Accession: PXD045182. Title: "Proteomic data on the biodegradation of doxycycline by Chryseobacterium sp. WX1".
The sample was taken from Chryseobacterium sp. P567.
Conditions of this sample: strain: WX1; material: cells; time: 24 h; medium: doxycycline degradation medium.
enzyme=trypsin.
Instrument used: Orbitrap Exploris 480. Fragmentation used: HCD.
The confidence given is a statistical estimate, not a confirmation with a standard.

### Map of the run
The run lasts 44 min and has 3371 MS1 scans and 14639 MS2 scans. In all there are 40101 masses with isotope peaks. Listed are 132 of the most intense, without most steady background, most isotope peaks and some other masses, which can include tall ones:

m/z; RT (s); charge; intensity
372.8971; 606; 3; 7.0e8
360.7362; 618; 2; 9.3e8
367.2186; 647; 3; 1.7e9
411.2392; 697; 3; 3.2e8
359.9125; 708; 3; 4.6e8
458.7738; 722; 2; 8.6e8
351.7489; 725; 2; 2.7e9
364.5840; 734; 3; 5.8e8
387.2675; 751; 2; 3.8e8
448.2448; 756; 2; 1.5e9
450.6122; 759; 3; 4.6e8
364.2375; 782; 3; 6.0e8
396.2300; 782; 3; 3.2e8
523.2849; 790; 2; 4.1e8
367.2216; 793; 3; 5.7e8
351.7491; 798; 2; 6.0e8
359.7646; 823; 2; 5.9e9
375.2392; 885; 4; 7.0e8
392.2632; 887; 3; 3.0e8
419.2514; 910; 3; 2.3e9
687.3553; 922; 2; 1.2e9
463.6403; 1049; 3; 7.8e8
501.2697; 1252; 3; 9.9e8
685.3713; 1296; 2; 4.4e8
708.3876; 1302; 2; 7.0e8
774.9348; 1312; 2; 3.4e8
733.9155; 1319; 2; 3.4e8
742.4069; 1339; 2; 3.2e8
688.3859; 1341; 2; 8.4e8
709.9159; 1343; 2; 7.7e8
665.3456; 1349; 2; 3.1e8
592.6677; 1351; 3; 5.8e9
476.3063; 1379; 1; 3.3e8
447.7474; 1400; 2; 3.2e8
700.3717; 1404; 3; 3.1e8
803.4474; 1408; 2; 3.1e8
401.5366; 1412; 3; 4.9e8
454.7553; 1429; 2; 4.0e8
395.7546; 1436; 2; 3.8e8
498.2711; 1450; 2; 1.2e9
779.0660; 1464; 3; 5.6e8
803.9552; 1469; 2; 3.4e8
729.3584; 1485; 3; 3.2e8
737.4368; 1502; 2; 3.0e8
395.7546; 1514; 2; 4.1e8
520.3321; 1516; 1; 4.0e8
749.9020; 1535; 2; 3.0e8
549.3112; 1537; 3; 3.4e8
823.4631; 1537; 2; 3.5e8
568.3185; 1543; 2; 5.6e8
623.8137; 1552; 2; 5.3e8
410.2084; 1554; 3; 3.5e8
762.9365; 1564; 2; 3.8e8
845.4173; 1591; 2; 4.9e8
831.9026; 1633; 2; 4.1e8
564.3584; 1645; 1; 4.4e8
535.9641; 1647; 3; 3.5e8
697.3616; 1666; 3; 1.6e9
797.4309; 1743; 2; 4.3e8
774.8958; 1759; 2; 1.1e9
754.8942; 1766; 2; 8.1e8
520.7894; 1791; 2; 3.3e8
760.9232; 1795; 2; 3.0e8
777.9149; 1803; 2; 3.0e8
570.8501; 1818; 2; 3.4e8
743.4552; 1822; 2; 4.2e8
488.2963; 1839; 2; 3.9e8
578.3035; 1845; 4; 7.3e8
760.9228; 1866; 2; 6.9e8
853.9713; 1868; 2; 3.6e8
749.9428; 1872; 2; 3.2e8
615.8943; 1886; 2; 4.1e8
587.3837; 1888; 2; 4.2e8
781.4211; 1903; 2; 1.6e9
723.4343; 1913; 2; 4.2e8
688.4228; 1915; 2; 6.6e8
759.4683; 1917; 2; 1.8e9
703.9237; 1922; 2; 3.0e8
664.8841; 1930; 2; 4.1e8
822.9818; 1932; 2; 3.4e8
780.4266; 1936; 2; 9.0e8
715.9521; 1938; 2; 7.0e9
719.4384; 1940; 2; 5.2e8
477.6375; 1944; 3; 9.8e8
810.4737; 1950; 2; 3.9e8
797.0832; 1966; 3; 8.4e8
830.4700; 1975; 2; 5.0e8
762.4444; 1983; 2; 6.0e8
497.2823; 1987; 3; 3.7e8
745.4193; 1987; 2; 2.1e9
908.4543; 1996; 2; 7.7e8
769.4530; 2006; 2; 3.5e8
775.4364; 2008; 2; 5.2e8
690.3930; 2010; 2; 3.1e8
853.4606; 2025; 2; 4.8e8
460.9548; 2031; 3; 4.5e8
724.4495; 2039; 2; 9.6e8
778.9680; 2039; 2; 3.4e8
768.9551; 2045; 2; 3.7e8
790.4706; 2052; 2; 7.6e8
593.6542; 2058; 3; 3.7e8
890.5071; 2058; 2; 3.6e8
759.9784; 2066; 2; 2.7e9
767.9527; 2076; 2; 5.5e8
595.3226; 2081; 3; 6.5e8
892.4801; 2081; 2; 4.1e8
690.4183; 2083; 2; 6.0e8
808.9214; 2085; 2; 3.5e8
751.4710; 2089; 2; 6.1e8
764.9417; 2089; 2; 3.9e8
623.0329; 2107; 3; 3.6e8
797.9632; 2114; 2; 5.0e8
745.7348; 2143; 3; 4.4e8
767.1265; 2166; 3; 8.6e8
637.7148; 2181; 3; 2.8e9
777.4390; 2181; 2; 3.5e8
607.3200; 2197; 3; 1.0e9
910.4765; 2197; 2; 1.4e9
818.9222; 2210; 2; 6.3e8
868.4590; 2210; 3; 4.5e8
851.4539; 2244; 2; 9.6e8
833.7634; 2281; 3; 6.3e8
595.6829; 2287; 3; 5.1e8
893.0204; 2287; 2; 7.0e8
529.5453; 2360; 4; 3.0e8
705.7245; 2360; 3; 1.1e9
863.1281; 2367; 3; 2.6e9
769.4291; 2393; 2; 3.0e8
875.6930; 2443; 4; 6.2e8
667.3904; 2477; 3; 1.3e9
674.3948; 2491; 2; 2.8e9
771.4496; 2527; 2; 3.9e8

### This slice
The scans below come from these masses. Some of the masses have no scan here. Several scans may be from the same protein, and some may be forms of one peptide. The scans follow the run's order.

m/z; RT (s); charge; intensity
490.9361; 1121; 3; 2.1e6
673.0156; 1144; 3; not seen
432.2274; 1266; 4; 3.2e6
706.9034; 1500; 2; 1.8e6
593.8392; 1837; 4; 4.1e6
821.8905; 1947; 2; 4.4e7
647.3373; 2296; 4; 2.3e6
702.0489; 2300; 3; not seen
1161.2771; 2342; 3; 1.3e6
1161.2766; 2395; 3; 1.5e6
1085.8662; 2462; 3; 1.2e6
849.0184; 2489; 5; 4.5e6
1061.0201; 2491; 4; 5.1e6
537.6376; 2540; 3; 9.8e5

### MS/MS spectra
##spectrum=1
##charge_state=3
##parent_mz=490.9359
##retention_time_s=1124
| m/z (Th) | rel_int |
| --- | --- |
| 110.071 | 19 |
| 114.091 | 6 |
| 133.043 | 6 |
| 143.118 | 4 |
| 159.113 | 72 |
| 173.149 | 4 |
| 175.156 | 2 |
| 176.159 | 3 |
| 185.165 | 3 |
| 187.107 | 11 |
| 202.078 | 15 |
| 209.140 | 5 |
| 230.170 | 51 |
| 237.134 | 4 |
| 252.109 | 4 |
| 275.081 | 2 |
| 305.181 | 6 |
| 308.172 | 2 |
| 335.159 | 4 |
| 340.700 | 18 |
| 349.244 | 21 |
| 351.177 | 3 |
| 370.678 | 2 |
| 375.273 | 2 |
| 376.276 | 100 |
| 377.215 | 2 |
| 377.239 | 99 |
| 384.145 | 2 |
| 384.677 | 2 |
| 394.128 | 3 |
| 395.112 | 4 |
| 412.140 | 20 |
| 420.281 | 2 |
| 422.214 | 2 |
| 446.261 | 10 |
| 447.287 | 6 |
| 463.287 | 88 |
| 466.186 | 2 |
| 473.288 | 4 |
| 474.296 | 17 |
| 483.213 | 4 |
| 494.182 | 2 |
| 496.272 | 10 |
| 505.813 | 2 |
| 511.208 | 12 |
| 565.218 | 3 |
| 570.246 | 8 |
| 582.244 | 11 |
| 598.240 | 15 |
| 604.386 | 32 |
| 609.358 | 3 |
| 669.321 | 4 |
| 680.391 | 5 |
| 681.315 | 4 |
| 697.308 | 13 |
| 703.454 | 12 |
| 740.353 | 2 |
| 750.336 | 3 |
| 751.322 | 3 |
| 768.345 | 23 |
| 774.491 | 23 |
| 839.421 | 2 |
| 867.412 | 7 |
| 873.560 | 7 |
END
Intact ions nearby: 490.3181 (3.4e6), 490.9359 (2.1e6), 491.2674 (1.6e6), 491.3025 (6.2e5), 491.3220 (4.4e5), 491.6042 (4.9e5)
Possible identities:
* SVC(+57.02)NHVAVIDK(+229.16) - very high
Peak labels: 376.276 y1, 159.113 a2, 230.170 cleaved tag, 604.386 y3, 768.345 b7, 774.491 y5, 412.140 internal C(+57.02)NH, 110.071 imm. H, 598.240 b5, 697.308 b6, 703.454 y4, 511.208 internal VC(+57.02)NH, 187.107 b2, 570.246 a5, 867.412 b8, 873.560 y6, 133.043 imm. C(cam), 209.140 internal HV-28, 473.288 y2-18, 252.109 internal NH, 237.134 internal HV, 751.322 b7-17, 750.336 b7-18, 351.177 internal NHV, 839.421 a8, 308.172 internal HVA, 505.813 y7^2, 275.081 internal C(+57.02)N, 422.214 internal NHVA, 384.677 b7^2, 740.353 a7

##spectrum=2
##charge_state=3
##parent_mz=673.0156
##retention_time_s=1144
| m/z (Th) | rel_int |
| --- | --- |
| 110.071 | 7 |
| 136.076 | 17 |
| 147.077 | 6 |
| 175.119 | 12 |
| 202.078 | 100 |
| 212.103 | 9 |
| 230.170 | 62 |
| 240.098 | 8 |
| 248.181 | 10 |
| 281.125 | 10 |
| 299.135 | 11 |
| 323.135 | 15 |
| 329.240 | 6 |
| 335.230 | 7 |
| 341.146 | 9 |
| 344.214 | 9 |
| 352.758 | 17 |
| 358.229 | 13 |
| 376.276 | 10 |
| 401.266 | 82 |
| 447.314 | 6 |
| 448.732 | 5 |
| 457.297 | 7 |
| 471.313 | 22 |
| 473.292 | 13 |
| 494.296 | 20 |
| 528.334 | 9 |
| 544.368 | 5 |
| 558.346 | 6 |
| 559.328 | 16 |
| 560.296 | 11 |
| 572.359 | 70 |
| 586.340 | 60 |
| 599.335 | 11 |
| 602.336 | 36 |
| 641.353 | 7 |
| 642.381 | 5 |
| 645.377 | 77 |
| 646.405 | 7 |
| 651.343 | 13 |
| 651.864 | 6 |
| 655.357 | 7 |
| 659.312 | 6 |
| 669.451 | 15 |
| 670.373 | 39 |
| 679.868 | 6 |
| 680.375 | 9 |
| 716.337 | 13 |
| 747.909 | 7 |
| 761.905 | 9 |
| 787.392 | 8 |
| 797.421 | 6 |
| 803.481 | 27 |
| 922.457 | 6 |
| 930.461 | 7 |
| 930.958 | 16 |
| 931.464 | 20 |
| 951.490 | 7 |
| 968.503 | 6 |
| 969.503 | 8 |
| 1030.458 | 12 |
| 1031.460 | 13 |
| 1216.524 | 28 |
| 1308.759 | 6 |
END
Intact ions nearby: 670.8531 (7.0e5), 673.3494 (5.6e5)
Possible identities:
* (+229.16)-VK(+229.16)N(+0.98)ADGQEGYAYSR - low
Peak labels: 401.266 b3^2, 230.170 cleaved tag, 1216.524 y11, 494.296 b5^2, 136.076 imm. Y, 1031.460 y9 iso1, 716.337 y6, 1030.458 y9, 175.119 y1, 680.375 b9^2 iso1, 679.868 b9^2, 659.312 y5, 329.240 b1

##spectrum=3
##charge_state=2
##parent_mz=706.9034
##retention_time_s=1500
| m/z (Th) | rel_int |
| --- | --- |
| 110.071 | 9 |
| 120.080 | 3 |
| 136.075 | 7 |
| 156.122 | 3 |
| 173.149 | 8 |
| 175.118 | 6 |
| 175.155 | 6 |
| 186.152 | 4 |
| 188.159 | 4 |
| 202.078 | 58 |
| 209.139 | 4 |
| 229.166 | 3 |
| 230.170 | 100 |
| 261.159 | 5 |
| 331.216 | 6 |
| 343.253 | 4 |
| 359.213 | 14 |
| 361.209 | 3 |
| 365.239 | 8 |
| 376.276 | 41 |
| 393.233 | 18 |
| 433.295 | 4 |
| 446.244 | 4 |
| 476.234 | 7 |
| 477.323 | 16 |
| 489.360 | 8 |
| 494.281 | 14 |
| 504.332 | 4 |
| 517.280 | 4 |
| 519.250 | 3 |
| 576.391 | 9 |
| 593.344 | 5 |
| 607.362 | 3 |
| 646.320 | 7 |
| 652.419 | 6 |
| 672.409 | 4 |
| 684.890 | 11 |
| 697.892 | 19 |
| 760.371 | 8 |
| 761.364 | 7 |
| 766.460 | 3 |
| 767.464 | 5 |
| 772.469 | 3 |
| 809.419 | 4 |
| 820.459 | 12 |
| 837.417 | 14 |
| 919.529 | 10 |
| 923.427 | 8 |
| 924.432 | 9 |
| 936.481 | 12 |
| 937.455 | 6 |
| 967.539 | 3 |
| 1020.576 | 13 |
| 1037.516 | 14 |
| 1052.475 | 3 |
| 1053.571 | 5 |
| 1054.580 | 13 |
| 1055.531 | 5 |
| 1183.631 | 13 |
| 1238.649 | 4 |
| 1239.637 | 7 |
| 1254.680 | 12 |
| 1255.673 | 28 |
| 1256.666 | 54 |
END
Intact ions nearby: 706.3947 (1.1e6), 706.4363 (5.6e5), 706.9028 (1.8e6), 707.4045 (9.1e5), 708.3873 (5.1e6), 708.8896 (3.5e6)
Possible identities:
* (+229.16)-YTVDEVTK(+229.16) - moderate
Peak labels: 230.170 cleaved tag, 376.276 y1, 697.892 precursor-18^2, 393.233 b1, 477.323 y2, 494.281 b2, 837.417 b5, 1020.576 y7, 820.459 y5, 936.481 b6, 919.529 y6, 576.391 y3, 365.239 a1, 136.075 imm. Y, 593.344 b3, 809.419 a5

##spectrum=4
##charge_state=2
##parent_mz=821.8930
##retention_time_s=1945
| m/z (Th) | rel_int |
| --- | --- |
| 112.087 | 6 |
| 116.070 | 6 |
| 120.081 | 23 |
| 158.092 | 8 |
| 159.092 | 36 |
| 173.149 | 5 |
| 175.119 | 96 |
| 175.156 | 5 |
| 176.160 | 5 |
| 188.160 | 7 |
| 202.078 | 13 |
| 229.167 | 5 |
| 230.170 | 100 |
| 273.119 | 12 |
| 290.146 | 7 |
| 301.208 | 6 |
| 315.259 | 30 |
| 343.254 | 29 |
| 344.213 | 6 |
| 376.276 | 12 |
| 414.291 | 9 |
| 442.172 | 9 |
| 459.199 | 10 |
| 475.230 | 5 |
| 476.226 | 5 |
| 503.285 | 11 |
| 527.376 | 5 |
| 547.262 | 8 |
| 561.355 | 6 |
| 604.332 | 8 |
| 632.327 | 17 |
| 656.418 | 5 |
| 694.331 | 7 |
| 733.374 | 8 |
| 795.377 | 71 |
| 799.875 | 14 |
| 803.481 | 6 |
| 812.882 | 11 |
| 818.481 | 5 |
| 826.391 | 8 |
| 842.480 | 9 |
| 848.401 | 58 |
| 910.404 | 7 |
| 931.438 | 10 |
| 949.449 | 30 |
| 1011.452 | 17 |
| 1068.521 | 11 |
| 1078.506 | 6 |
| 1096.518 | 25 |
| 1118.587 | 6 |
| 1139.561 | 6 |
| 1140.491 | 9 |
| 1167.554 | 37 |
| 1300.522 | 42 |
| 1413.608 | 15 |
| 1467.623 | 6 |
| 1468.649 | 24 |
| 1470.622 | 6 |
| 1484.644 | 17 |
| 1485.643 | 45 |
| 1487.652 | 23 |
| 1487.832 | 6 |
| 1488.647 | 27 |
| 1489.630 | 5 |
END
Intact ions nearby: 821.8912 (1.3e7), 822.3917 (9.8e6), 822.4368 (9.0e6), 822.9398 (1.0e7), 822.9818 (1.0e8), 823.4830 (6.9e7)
Possible identities:
* (+229.16)-IC(+57.02)ETDTFAWDR - very high
Peak labels: 230.170 cleaved tag, 175.119 y1, 795.377 y6, 848.401 b5, 1300.522 y10, 1167.554 b8, 159.092 imm. W, 949.449 b6, 315.259 a1, 343.254 b1, 1096.518 b7, 1468.649 b10, 120.081 imm. F, 1011.452 y8, 632.327 b3, 273.119 y2-17, 1068.521 a7, 503.285 b2, 812.882 precursor-18^2, 931.438 b6-18, 459.199 y3-17, 1140.491 y9, 158.092 y1-17, 733.374 b4, 547.262 y4, 604.332 a3, 910.404 y7, 290.146 y2, 694.331 y5, 112.087 imm. R-17, 1078.506 b7-18, 1139.561 a8, 476.226 y3

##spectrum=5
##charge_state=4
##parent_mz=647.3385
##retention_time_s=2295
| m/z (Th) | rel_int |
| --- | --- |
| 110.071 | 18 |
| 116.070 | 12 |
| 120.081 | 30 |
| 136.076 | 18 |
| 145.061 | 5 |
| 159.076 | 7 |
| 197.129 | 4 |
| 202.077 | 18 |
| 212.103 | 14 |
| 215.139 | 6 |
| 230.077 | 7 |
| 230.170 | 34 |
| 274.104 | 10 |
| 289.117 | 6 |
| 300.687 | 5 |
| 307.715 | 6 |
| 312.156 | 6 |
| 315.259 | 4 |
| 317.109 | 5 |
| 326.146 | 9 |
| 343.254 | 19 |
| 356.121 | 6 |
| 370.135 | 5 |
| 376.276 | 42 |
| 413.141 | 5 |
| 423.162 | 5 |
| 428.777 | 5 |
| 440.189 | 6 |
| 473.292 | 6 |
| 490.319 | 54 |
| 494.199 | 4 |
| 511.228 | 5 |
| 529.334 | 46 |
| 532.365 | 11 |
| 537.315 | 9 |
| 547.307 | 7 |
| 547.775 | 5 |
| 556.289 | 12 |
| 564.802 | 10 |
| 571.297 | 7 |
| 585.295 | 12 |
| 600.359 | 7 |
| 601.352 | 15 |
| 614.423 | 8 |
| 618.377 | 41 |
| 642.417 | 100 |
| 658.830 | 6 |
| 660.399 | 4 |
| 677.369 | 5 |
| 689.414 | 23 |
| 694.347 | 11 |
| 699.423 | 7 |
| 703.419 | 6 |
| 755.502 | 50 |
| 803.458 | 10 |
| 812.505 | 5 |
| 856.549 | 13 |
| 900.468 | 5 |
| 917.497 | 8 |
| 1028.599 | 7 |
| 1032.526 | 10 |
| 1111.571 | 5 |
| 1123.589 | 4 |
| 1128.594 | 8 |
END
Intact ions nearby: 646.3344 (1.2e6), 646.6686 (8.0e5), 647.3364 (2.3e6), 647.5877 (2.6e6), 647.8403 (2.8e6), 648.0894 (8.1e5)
Possible identities:
* (+229.16)-LWIITGDGGSGGDPNNNAQNK(+229.16) - very high
Peak labels: 642.417 b3, 490.319 y2, 755.502 b4, 529.334 b2, 376.276 y1, 618.377 y3, 230.170 cleaved tag, 689.414 y4, 343.254 b1, 601.352 y3-17, 212.103 internal PN, 856.549 b5, 556.289 y8-17^2, 274.104 internal TGD, 564.802 y8^2, 803.458 y5, 326.146 internal PNN, 614.423 a3, 917.497 y6, 1128.594 y8, 159.076 internal TG, 1028.599 b7, 230.077 internal GDG, 473.292 y2-17, 440.189 internal PNNN, 215.139 internal IT, 1111.571 y8-17, 145.061 internal GS, 317.109 internal DGGS, 511.228 internal PNNNA, 900.468 y6-17, 197.129 internal IT-18, 315.259 a1

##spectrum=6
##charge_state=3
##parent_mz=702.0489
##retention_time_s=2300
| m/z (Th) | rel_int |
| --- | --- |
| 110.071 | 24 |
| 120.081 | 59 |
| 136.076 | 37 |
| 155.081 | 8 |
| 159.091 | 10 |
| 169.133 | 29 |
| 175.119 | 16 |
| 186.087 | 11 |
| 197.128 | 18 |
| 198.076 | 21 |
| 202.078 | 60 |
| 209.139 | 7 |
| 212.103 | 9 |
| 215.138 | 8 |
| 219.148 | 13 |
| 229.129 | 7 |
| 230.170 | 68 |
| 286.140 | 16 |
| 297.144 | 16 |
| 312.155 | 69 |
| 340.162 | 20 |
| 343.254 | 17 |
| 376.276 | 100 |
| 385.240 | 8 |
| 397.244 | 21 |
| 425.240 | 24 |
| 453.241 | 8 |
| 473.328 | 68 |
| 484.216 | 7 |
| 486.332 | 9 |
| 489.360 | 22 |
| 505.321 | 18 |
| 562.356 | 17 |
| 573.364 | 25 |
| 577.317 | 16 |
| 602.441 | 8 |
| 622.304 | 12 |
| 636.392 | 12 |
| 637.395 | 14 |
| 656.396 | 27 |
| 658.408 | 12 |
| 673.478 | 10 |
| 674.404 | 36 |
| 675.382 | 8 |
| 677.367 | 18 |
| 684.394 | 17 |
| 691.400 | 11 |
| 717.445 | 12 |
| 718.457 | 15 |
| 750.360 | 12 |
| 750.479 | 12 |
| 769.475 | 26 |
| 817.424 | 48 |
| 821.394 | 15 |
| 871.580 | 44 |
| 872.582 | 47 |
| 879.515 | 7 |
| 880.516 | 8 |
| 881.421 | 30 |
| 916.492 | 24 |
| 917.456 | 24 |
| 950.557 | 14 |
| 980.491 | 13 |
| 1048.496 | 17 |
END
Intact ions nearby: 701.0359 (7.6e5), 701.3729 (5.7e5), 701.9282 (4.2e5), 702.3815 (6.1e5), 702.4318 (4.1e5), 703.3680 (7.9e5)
Possible identities:
* (+229.16)-INAQILEESGEEWK(+229.16) - moderate
Peak labels: 376.276 y1, 230.170 cleaved tag, 656.396 b4, 769.475 b5, 562.356 y2, 343.254 b1, 691.400 y3, 159.091 imm. W

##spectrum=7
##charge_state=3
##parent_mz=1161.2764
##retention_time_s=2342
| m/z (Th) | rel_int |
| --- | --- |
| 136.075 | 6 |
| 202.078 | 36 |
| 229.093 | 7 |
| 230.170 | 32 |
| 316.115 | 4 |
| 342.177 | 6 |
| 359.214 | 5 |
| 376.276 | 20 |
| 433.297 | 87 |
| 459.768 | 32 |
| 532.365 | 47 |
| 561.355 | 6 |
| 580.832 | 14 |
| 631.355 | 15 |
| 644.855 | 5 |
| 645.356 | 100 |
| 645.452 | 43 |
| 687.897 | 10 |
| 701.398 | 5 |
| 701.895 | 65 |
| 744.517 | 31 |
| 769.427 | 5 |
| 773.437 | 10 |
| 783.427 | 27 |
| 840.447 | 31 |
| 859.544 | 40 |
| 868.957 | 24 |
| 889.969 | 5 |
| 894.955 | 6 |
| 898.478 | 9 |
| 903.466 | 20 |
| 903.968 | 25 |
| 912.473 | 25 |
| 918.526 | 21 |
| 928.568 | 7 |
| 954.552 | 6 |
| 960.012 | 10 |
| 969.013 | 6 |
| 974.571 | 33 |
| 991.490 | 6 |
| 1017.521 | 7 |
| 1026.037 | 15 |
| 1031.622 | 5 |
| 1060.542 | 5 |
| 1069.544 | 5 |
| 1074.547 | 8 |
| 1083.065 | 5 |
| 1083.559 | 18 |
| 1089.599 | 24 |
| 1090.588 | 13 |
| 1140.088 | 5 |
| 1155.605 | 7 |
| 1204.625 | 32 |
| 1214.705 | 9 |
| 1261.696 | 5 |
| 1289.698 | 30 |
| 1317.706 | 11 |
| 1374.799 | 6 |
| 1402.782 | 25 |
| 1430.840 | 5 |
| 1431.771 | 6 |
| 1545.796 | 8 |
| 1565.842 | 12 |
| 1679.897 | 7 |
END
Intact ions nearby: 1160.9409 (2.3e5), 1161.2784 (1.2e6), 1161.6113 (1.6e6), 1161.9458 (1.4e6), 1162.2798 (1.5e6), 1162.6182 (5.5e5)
Possible identities:
* (+229.16)-EK(+229.16)SDLEEIYNGSLNNLDDN(+0.98)DVLVGK(+229.16) - very high
Peak labels: 645.356 b7^2, 433.297 y2, 701.895 b8^2, 532.365 y3, 645.452 y4, 859.544 y6, 974.571 y7, 230.170 cleaved tag, 1204.625 y9, 459.768 b4^2, 744.517 y5, 840.447 b10^2, 1289.698 b7, 783.427 b9^2, 903.968 b12-17^2, 912.473 b12^2, 1402.782 b8, 868.957 b11^2, 1089.599 y8, 918.526 b4, 376.276 y1, 903.466 b12-18^2, 1026.037 b14^2, 580.832 b6^2, 1565.842 b9, 1317.706 y10, 960.012 b13-18^2, 1074.547 b15-17^2, 1545.796 y12, 1155.605 precursor-17^3, 1017.521 b14-17^2, 1679.897 b10, 229.093 internal NN, 136.075 imm. Y, 969.013 b13^2, 342.177 internal LNN, 1083.065 b15^2, 1261.696 a7, 1031.622 b5, 359.214 b1

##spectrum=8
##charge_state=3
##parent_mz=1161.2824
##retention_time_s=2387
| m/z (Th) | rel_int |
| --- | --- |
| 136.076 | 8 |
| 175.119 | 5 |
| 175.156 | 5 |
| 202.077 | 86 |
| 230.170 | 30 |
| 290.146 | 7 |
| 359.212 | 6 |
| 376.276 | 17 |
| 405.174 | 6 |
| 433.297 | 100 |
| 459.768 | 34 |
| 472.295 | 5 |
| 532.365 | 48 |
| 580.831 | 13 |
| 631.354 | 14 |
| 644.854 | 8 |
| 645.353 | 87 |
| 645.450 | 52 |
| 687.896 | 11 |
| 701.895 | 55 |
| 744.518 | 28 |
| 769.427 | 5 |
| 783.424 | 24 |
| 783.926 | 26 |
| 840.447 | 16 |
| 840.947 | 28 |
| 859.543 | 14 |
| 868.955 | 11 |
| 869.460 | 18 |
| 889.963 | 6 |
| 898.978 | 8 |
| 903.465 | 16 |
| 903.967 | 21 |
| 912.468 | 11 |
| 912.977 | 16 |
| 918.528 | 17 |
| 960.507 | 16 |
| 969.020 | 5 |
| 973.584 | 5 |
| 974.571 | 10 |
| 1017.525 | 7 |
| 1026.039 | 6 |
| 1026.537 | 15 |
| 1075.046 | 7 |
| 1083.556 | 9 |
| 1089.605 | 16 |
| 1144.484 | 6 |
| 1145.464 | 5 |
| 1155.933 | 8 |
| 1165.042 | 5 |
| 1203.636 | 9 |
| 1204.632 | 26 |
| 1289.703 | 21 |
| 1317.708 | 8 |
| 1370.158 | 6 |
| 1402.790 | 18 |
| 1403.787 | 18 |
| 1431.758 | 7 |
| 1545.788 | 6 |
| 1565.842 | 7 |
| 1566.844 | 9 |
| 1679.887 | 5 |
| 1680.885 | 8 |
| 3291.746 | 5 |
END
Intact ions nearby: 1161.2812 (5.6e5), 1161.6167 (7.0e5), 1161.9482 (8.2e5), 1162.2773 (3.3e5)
The same precursor as scan 7. Shared peaks include that scan's y4, y5, y6, y7, y8, y9, y10 and y12.
Possible identities:
* (+229.16)-EK(+229.16)SDLEEIYNGSLNNLDDN(+0.98)DVLVGK(+229.16) - high
Peak labels: 433.297 y2, 645.353 b7^2, 701.895 b8^2, 645.450 y4, 532.365 y3, 459.768 b4^2, 230.170 cleaved tag, 840.947 b10^2 iso1, 744.518 y5, 783.926 b9^2 iso1, 1204.632 y9, 783.424 b9^2, 903.967 b12-17^2, 1289.703 b7, 1403.787 b8 iso1, 869.460 b11^2 iso1, 1402.790 b8, 918.528 b4, 376.276 y1, 912.977 b12^2 iso1, 1089.605 y8, 903.465 b12-18^2, 960.507 b13-17^2, 840.447 b10^2, 859.543 y6, 580.831 b6^2, 868.955 b11^2, 912.468 b12^2, 974.571 y7, 1566.844 b9 iso1, 136.076 imm. Y, 1680.885 b10 iso1, 1317.708 y10, 1431.758 y11, 1565.842 b9, 1017.525 b14-17^2, 359.212 b1, 1026.039 b14^2, 1545.788 y12, 969.020 b13^2, 1679.887 b10

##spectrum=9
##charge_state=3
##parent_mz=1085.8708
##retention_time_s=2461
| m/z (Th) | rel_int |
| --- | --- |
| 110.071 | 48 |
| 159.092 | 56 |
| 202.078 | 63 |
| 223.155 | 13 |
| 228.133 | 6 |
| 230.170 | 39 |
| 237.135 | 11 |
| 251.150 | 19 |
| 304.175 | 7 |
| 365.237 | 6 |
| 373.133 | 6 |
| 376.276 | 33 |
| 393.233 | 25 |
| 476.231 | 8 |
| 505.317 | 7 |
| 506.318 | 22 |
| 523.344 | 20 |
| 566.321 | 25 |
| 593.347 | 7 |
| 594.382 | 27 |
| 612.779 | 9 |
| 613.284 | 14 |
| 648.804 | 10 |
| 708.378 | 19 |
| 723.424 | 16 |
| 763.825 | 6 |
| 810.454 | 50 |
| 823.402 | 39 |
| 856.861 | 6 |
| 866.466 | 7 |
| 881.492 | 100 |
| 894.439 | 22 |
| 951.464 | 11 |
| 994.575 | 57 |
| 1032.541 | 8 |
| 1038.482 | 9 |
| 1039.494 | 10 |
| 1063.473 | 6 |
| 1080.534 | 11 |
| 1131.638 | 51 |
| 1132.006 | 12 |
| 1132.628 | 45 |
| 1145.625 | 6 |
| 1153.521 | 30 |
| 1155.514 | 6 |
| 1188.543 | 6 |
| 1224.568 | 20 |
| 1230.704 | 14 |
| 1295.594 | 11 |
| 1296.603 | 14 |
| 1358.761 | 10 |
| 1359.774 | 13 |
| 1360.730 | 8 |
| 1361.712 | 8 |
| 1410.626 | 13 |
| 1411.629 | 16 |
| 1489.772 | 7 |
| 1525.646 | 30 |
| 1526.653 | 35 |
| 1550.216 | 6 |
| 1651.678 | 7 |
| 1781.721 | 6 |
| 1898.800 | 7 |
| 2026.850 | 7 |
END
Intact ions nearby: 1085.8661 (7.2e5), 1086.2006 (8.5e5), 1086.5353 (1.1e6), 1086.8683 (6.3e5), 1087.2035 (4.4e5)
Possible identities:
* (+229.16)-YISDDAGSDAADDWSVQVHLASEAFK(+229.16) - very high
Peak labels: 881.492 y6, 994.575 y7, 159.092 imm. W, 1131.638 y8, 810.454 y5, 110.071 imm. H, 823.402 b5, 230.170 cleaved tag, 1526.653 b13 iso1, 376.276 y1, 1153.521 b9, 1525.646 b13, 594.382 y3, 566.321 y8^2, 393.233 b1, 506.318 b2, 894.439 b6, 1224.568 b10, 523.344 y2, 708.378 b4, 251.150 internal HL, 723.424 y4, 1411.629 b12 iso1, 1230.704 y9, 1296.603 b11 iso1, 223.155 internal HL-28, 1410.626 b12, 1359.774 y10 iso1, 237.135 internal VH, 951.464 b7, 1295.594 b11, 1358.761 y10, 593.347 b3, 228.133 internal VQ, 365.237 a1, 373.133 internal DAAD

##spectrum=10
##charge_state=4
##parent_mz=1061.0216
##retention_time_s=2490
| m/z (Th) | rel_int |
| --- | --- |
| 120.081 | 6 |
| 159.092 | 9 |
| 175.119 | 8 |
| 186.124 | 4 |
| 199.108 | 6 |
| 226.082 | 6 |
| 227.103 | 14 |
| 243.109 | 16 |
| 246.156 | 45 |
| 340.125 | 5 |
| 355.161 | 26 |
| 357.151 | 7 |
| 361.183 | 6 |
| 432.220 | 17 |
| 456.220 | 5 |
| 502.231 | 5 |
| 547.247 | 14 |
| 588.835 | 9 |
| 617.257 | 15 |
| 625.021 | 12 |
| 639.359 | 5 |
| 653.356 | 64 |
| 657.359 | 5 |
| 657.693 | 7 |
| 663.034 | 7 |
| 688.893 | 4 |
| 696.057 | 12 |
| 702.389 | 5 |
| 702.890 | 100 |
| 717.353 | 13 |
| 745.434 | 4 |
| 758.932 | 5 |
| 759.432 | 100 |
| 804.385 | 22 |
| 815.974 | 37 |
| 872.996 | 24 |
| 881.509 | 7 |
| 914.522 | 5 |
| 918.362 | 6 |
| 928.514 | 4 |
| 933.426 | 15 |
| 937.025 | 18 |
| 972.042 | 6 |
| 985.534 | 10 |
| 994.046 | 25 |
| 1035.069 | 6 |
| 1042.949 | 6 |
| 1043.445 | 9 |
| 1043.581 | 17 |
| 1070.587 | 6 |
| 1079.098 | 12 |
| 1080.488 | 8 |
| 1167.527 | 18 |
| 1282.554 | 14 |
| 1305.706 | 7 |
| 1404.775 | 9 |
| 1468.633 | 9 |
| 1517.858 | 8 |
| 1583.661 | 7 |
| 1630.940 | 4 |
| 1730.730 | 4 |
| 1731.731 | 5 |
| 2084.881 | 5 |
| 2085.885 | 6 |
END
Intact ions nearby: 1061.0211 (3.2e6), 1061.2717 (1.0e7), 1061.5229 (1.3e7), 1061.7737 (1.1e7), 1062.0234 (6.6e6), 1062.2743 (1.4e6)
Possible identities:
* (+229.16)-SK(+229.16)ETNSAEVLLNQNVAPEQFDWDSFESGLDADAR - very high
Peak labels: 759.432 b10^2, 702.890 b9^2, 653.356 b8^2, 246.156 y2, 815.974 b11^2, 355.161 internal PEQ, 994.046 b14^2, 872.996 b12^2, 804.385 y8, 937.025 b13^2, 1167.527 y11, 432.220 y4, 1043.581 b15^2, 243.109 internal NQ, 933.426 y9, 617.257 internal PEQFD, 1282.554 y12, 547.247 y5, 227.103 internal PE, 717.353 y7, 1079.098 b16^2, 985.534 b14-17^2, 1043.445 y18^2 iso1, 1468.633 y13, 1404.775 b9, 588.835 b7^2, 159.092 imm. W, 1080.488 y10, 175.119 y1, 1517.858 b10, 1583.661 y14, 357.151 internal NQN, 1305.706 b8, 2085.885 y18 iso1, 199.108 internal PE-28, 361.183 y3, 1070.587 b16-17^2, 1042.949 y18^2, 1035.069 b15-17^2, 120.081 imm. F, 502.231 internal PEQF, 1731.731 y15 iso1, 456.220 internal NQNV, 2084.881 y18, 1730.730 y15, 928.514 b13-17^2, 1630.940 b11

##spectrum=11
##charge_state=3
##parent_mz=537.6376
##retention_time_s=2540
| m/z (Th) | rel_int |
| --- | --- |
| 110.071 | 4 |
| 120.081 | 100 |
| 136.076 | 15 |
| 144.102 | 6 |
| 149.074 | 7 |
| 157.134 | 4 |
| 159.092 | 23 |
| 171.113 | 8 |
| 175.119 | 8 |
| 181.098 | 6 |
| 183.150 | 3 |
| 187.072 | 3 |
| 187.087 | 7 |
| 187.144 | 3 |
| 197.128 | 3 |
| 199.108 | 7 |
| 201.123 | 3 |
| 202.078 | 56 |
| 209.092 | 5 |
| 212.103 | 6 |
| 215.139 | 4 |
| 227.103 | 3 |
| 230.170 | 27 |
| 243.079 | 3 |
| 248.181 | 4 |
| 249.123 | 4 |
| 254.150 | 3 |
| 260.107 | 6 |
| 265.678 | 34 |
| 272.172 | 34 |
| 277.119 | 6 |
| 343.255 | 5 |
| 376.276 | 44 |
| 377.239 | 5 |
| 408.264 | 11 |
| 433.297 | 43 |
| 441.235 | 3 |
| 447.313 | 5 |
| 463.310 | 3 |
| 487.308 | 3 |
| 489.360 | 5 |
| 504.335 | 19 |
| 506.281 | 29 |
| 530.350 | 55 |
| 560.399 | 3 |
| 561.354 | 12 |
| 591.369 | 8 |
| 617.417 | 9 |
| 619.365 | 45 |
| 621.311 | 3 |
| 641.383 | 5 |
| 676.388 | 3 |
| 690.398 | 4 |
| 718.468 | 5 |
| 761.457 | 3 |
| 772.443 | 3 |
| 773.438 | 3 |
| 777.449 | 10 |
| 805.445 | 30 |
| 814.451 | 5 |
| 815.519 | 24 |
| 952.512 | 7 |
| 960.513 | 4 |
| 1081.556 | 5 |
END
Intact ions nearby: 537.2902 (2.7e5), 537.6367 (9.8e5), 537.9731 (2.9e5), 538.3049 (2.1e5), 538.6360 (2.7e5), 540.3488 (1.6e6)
Possible identities:
* (+229.16)-FELWFEPGK(+229.16) - very high
Peak labels: 120.081 imm. F, 530.350 y3, 619.365 b3, 376.276 y1, 433.297 y2, 265.678 y3^2, 805.445 b4, 506.281 b2, 230.170 cleaved tag, 159.092 imm. W, 777.449 a4, 591.369 a3, 952.512 b5, 199.108 internal EP-28, 277.119 internal FE, 377.239 b1, 209.092 internal EP-18, 641.383 y4-18, 1081.556 b6, 249.123 internal FE-28, 227.103 internal EP

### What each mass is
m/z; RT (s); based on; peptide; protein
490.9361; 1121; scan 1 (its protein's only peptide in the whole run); SVC(+57.02)NHVAVIDK(+229.16); Cell division ATP-binding protein FtsE (A0A411DKK5) (rests on one peptide)
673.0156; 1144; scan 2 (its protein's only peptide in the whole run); (+229.16)-VK(+229.16)N(+0.98)ADGQEGYAYSR (uncertain); SH3 domain-containing protein (A0A411DJK0), if the peptide is right (rests on one peptide)
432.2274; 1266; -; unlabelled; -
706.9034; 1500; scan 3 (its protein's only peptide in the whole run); (+229.16)-YTVDEVTK(+229.16) (uncertain); ABC transporter ATP-binding protein (A0A411DTU5), if the peptide is right (rests on one peptide)
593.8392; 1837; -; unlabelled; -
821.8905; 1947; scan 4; (+229.16)-IC(+57.02)ETDTFAWDR; lysA
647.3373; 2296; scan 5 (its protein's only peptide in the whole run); (+229.16)-LWIITGDGGSGGDPNNNAQNK(+229.16); T9SS type A sorting domain-containing protein (A0A411DM95) (rests on one peptide)
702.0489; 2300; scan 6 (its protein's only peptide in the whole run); (+229.16)-INAQILEESGEEWK(+229.16) (uncertain); def, if the peptide is right (rests on one peptide)
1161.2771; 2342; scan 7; (+229.16)-EK(+229.16)SDLEEIYNGSLNNLDDN(+0.98)DVLVGK(+229.16); Small ribosomal subunit protein bS1 (A0A0N1KSP9)
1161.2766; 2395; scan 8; (+229.16)-EK(+229.16)SDLEEIYNGSLNNLDDN(+0.98)DVLVGK(+229.16); Small ribosomal subunit protein bS1 (A0A0N1KSP9)
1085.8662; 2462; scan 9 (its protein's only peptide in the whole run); (+229.16)-YISDDAGSDAADDWSVQVHLASEAFK(+229.16); Nucleosidase (A0AAD0YZW8) (rests on one peptide)
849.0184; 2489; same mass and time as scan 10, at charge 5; (+229.16)-SK(+229.16)ETNSAEVLLNQNVAPEQFDWDSFESGLDADAR; Small ribosomal subunit protein bS1 (A0A0N1KSP9)
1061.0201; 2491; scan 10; (+229.16)-SK(+229.16)ETNSAEVLLNQNVAPEQFDWDSFESGLDADAR; Small ribosomal subunit protein bS1 (A0A0N1KSP9)
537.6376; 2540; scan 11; (+229.16)-FELWFEPGK(+229.16); lysA

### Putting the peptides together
- Scans 4 and 11: 2 peptides of Diaminopimelate decarboxylase (lysA, A0A411DP86, Chryseobacterium indologenes). These scans cover residues 254-262 and 327-337 of its 401 residues.
- Scans 7, 8 and 10: 2 peptides of Small ribosomal subunit protein bS1 (AOB46_04880, A0A0N1KSP9, Chryseobacterium indologenes). These scans cover residues 2-35 and 37-61 of its 596 residues.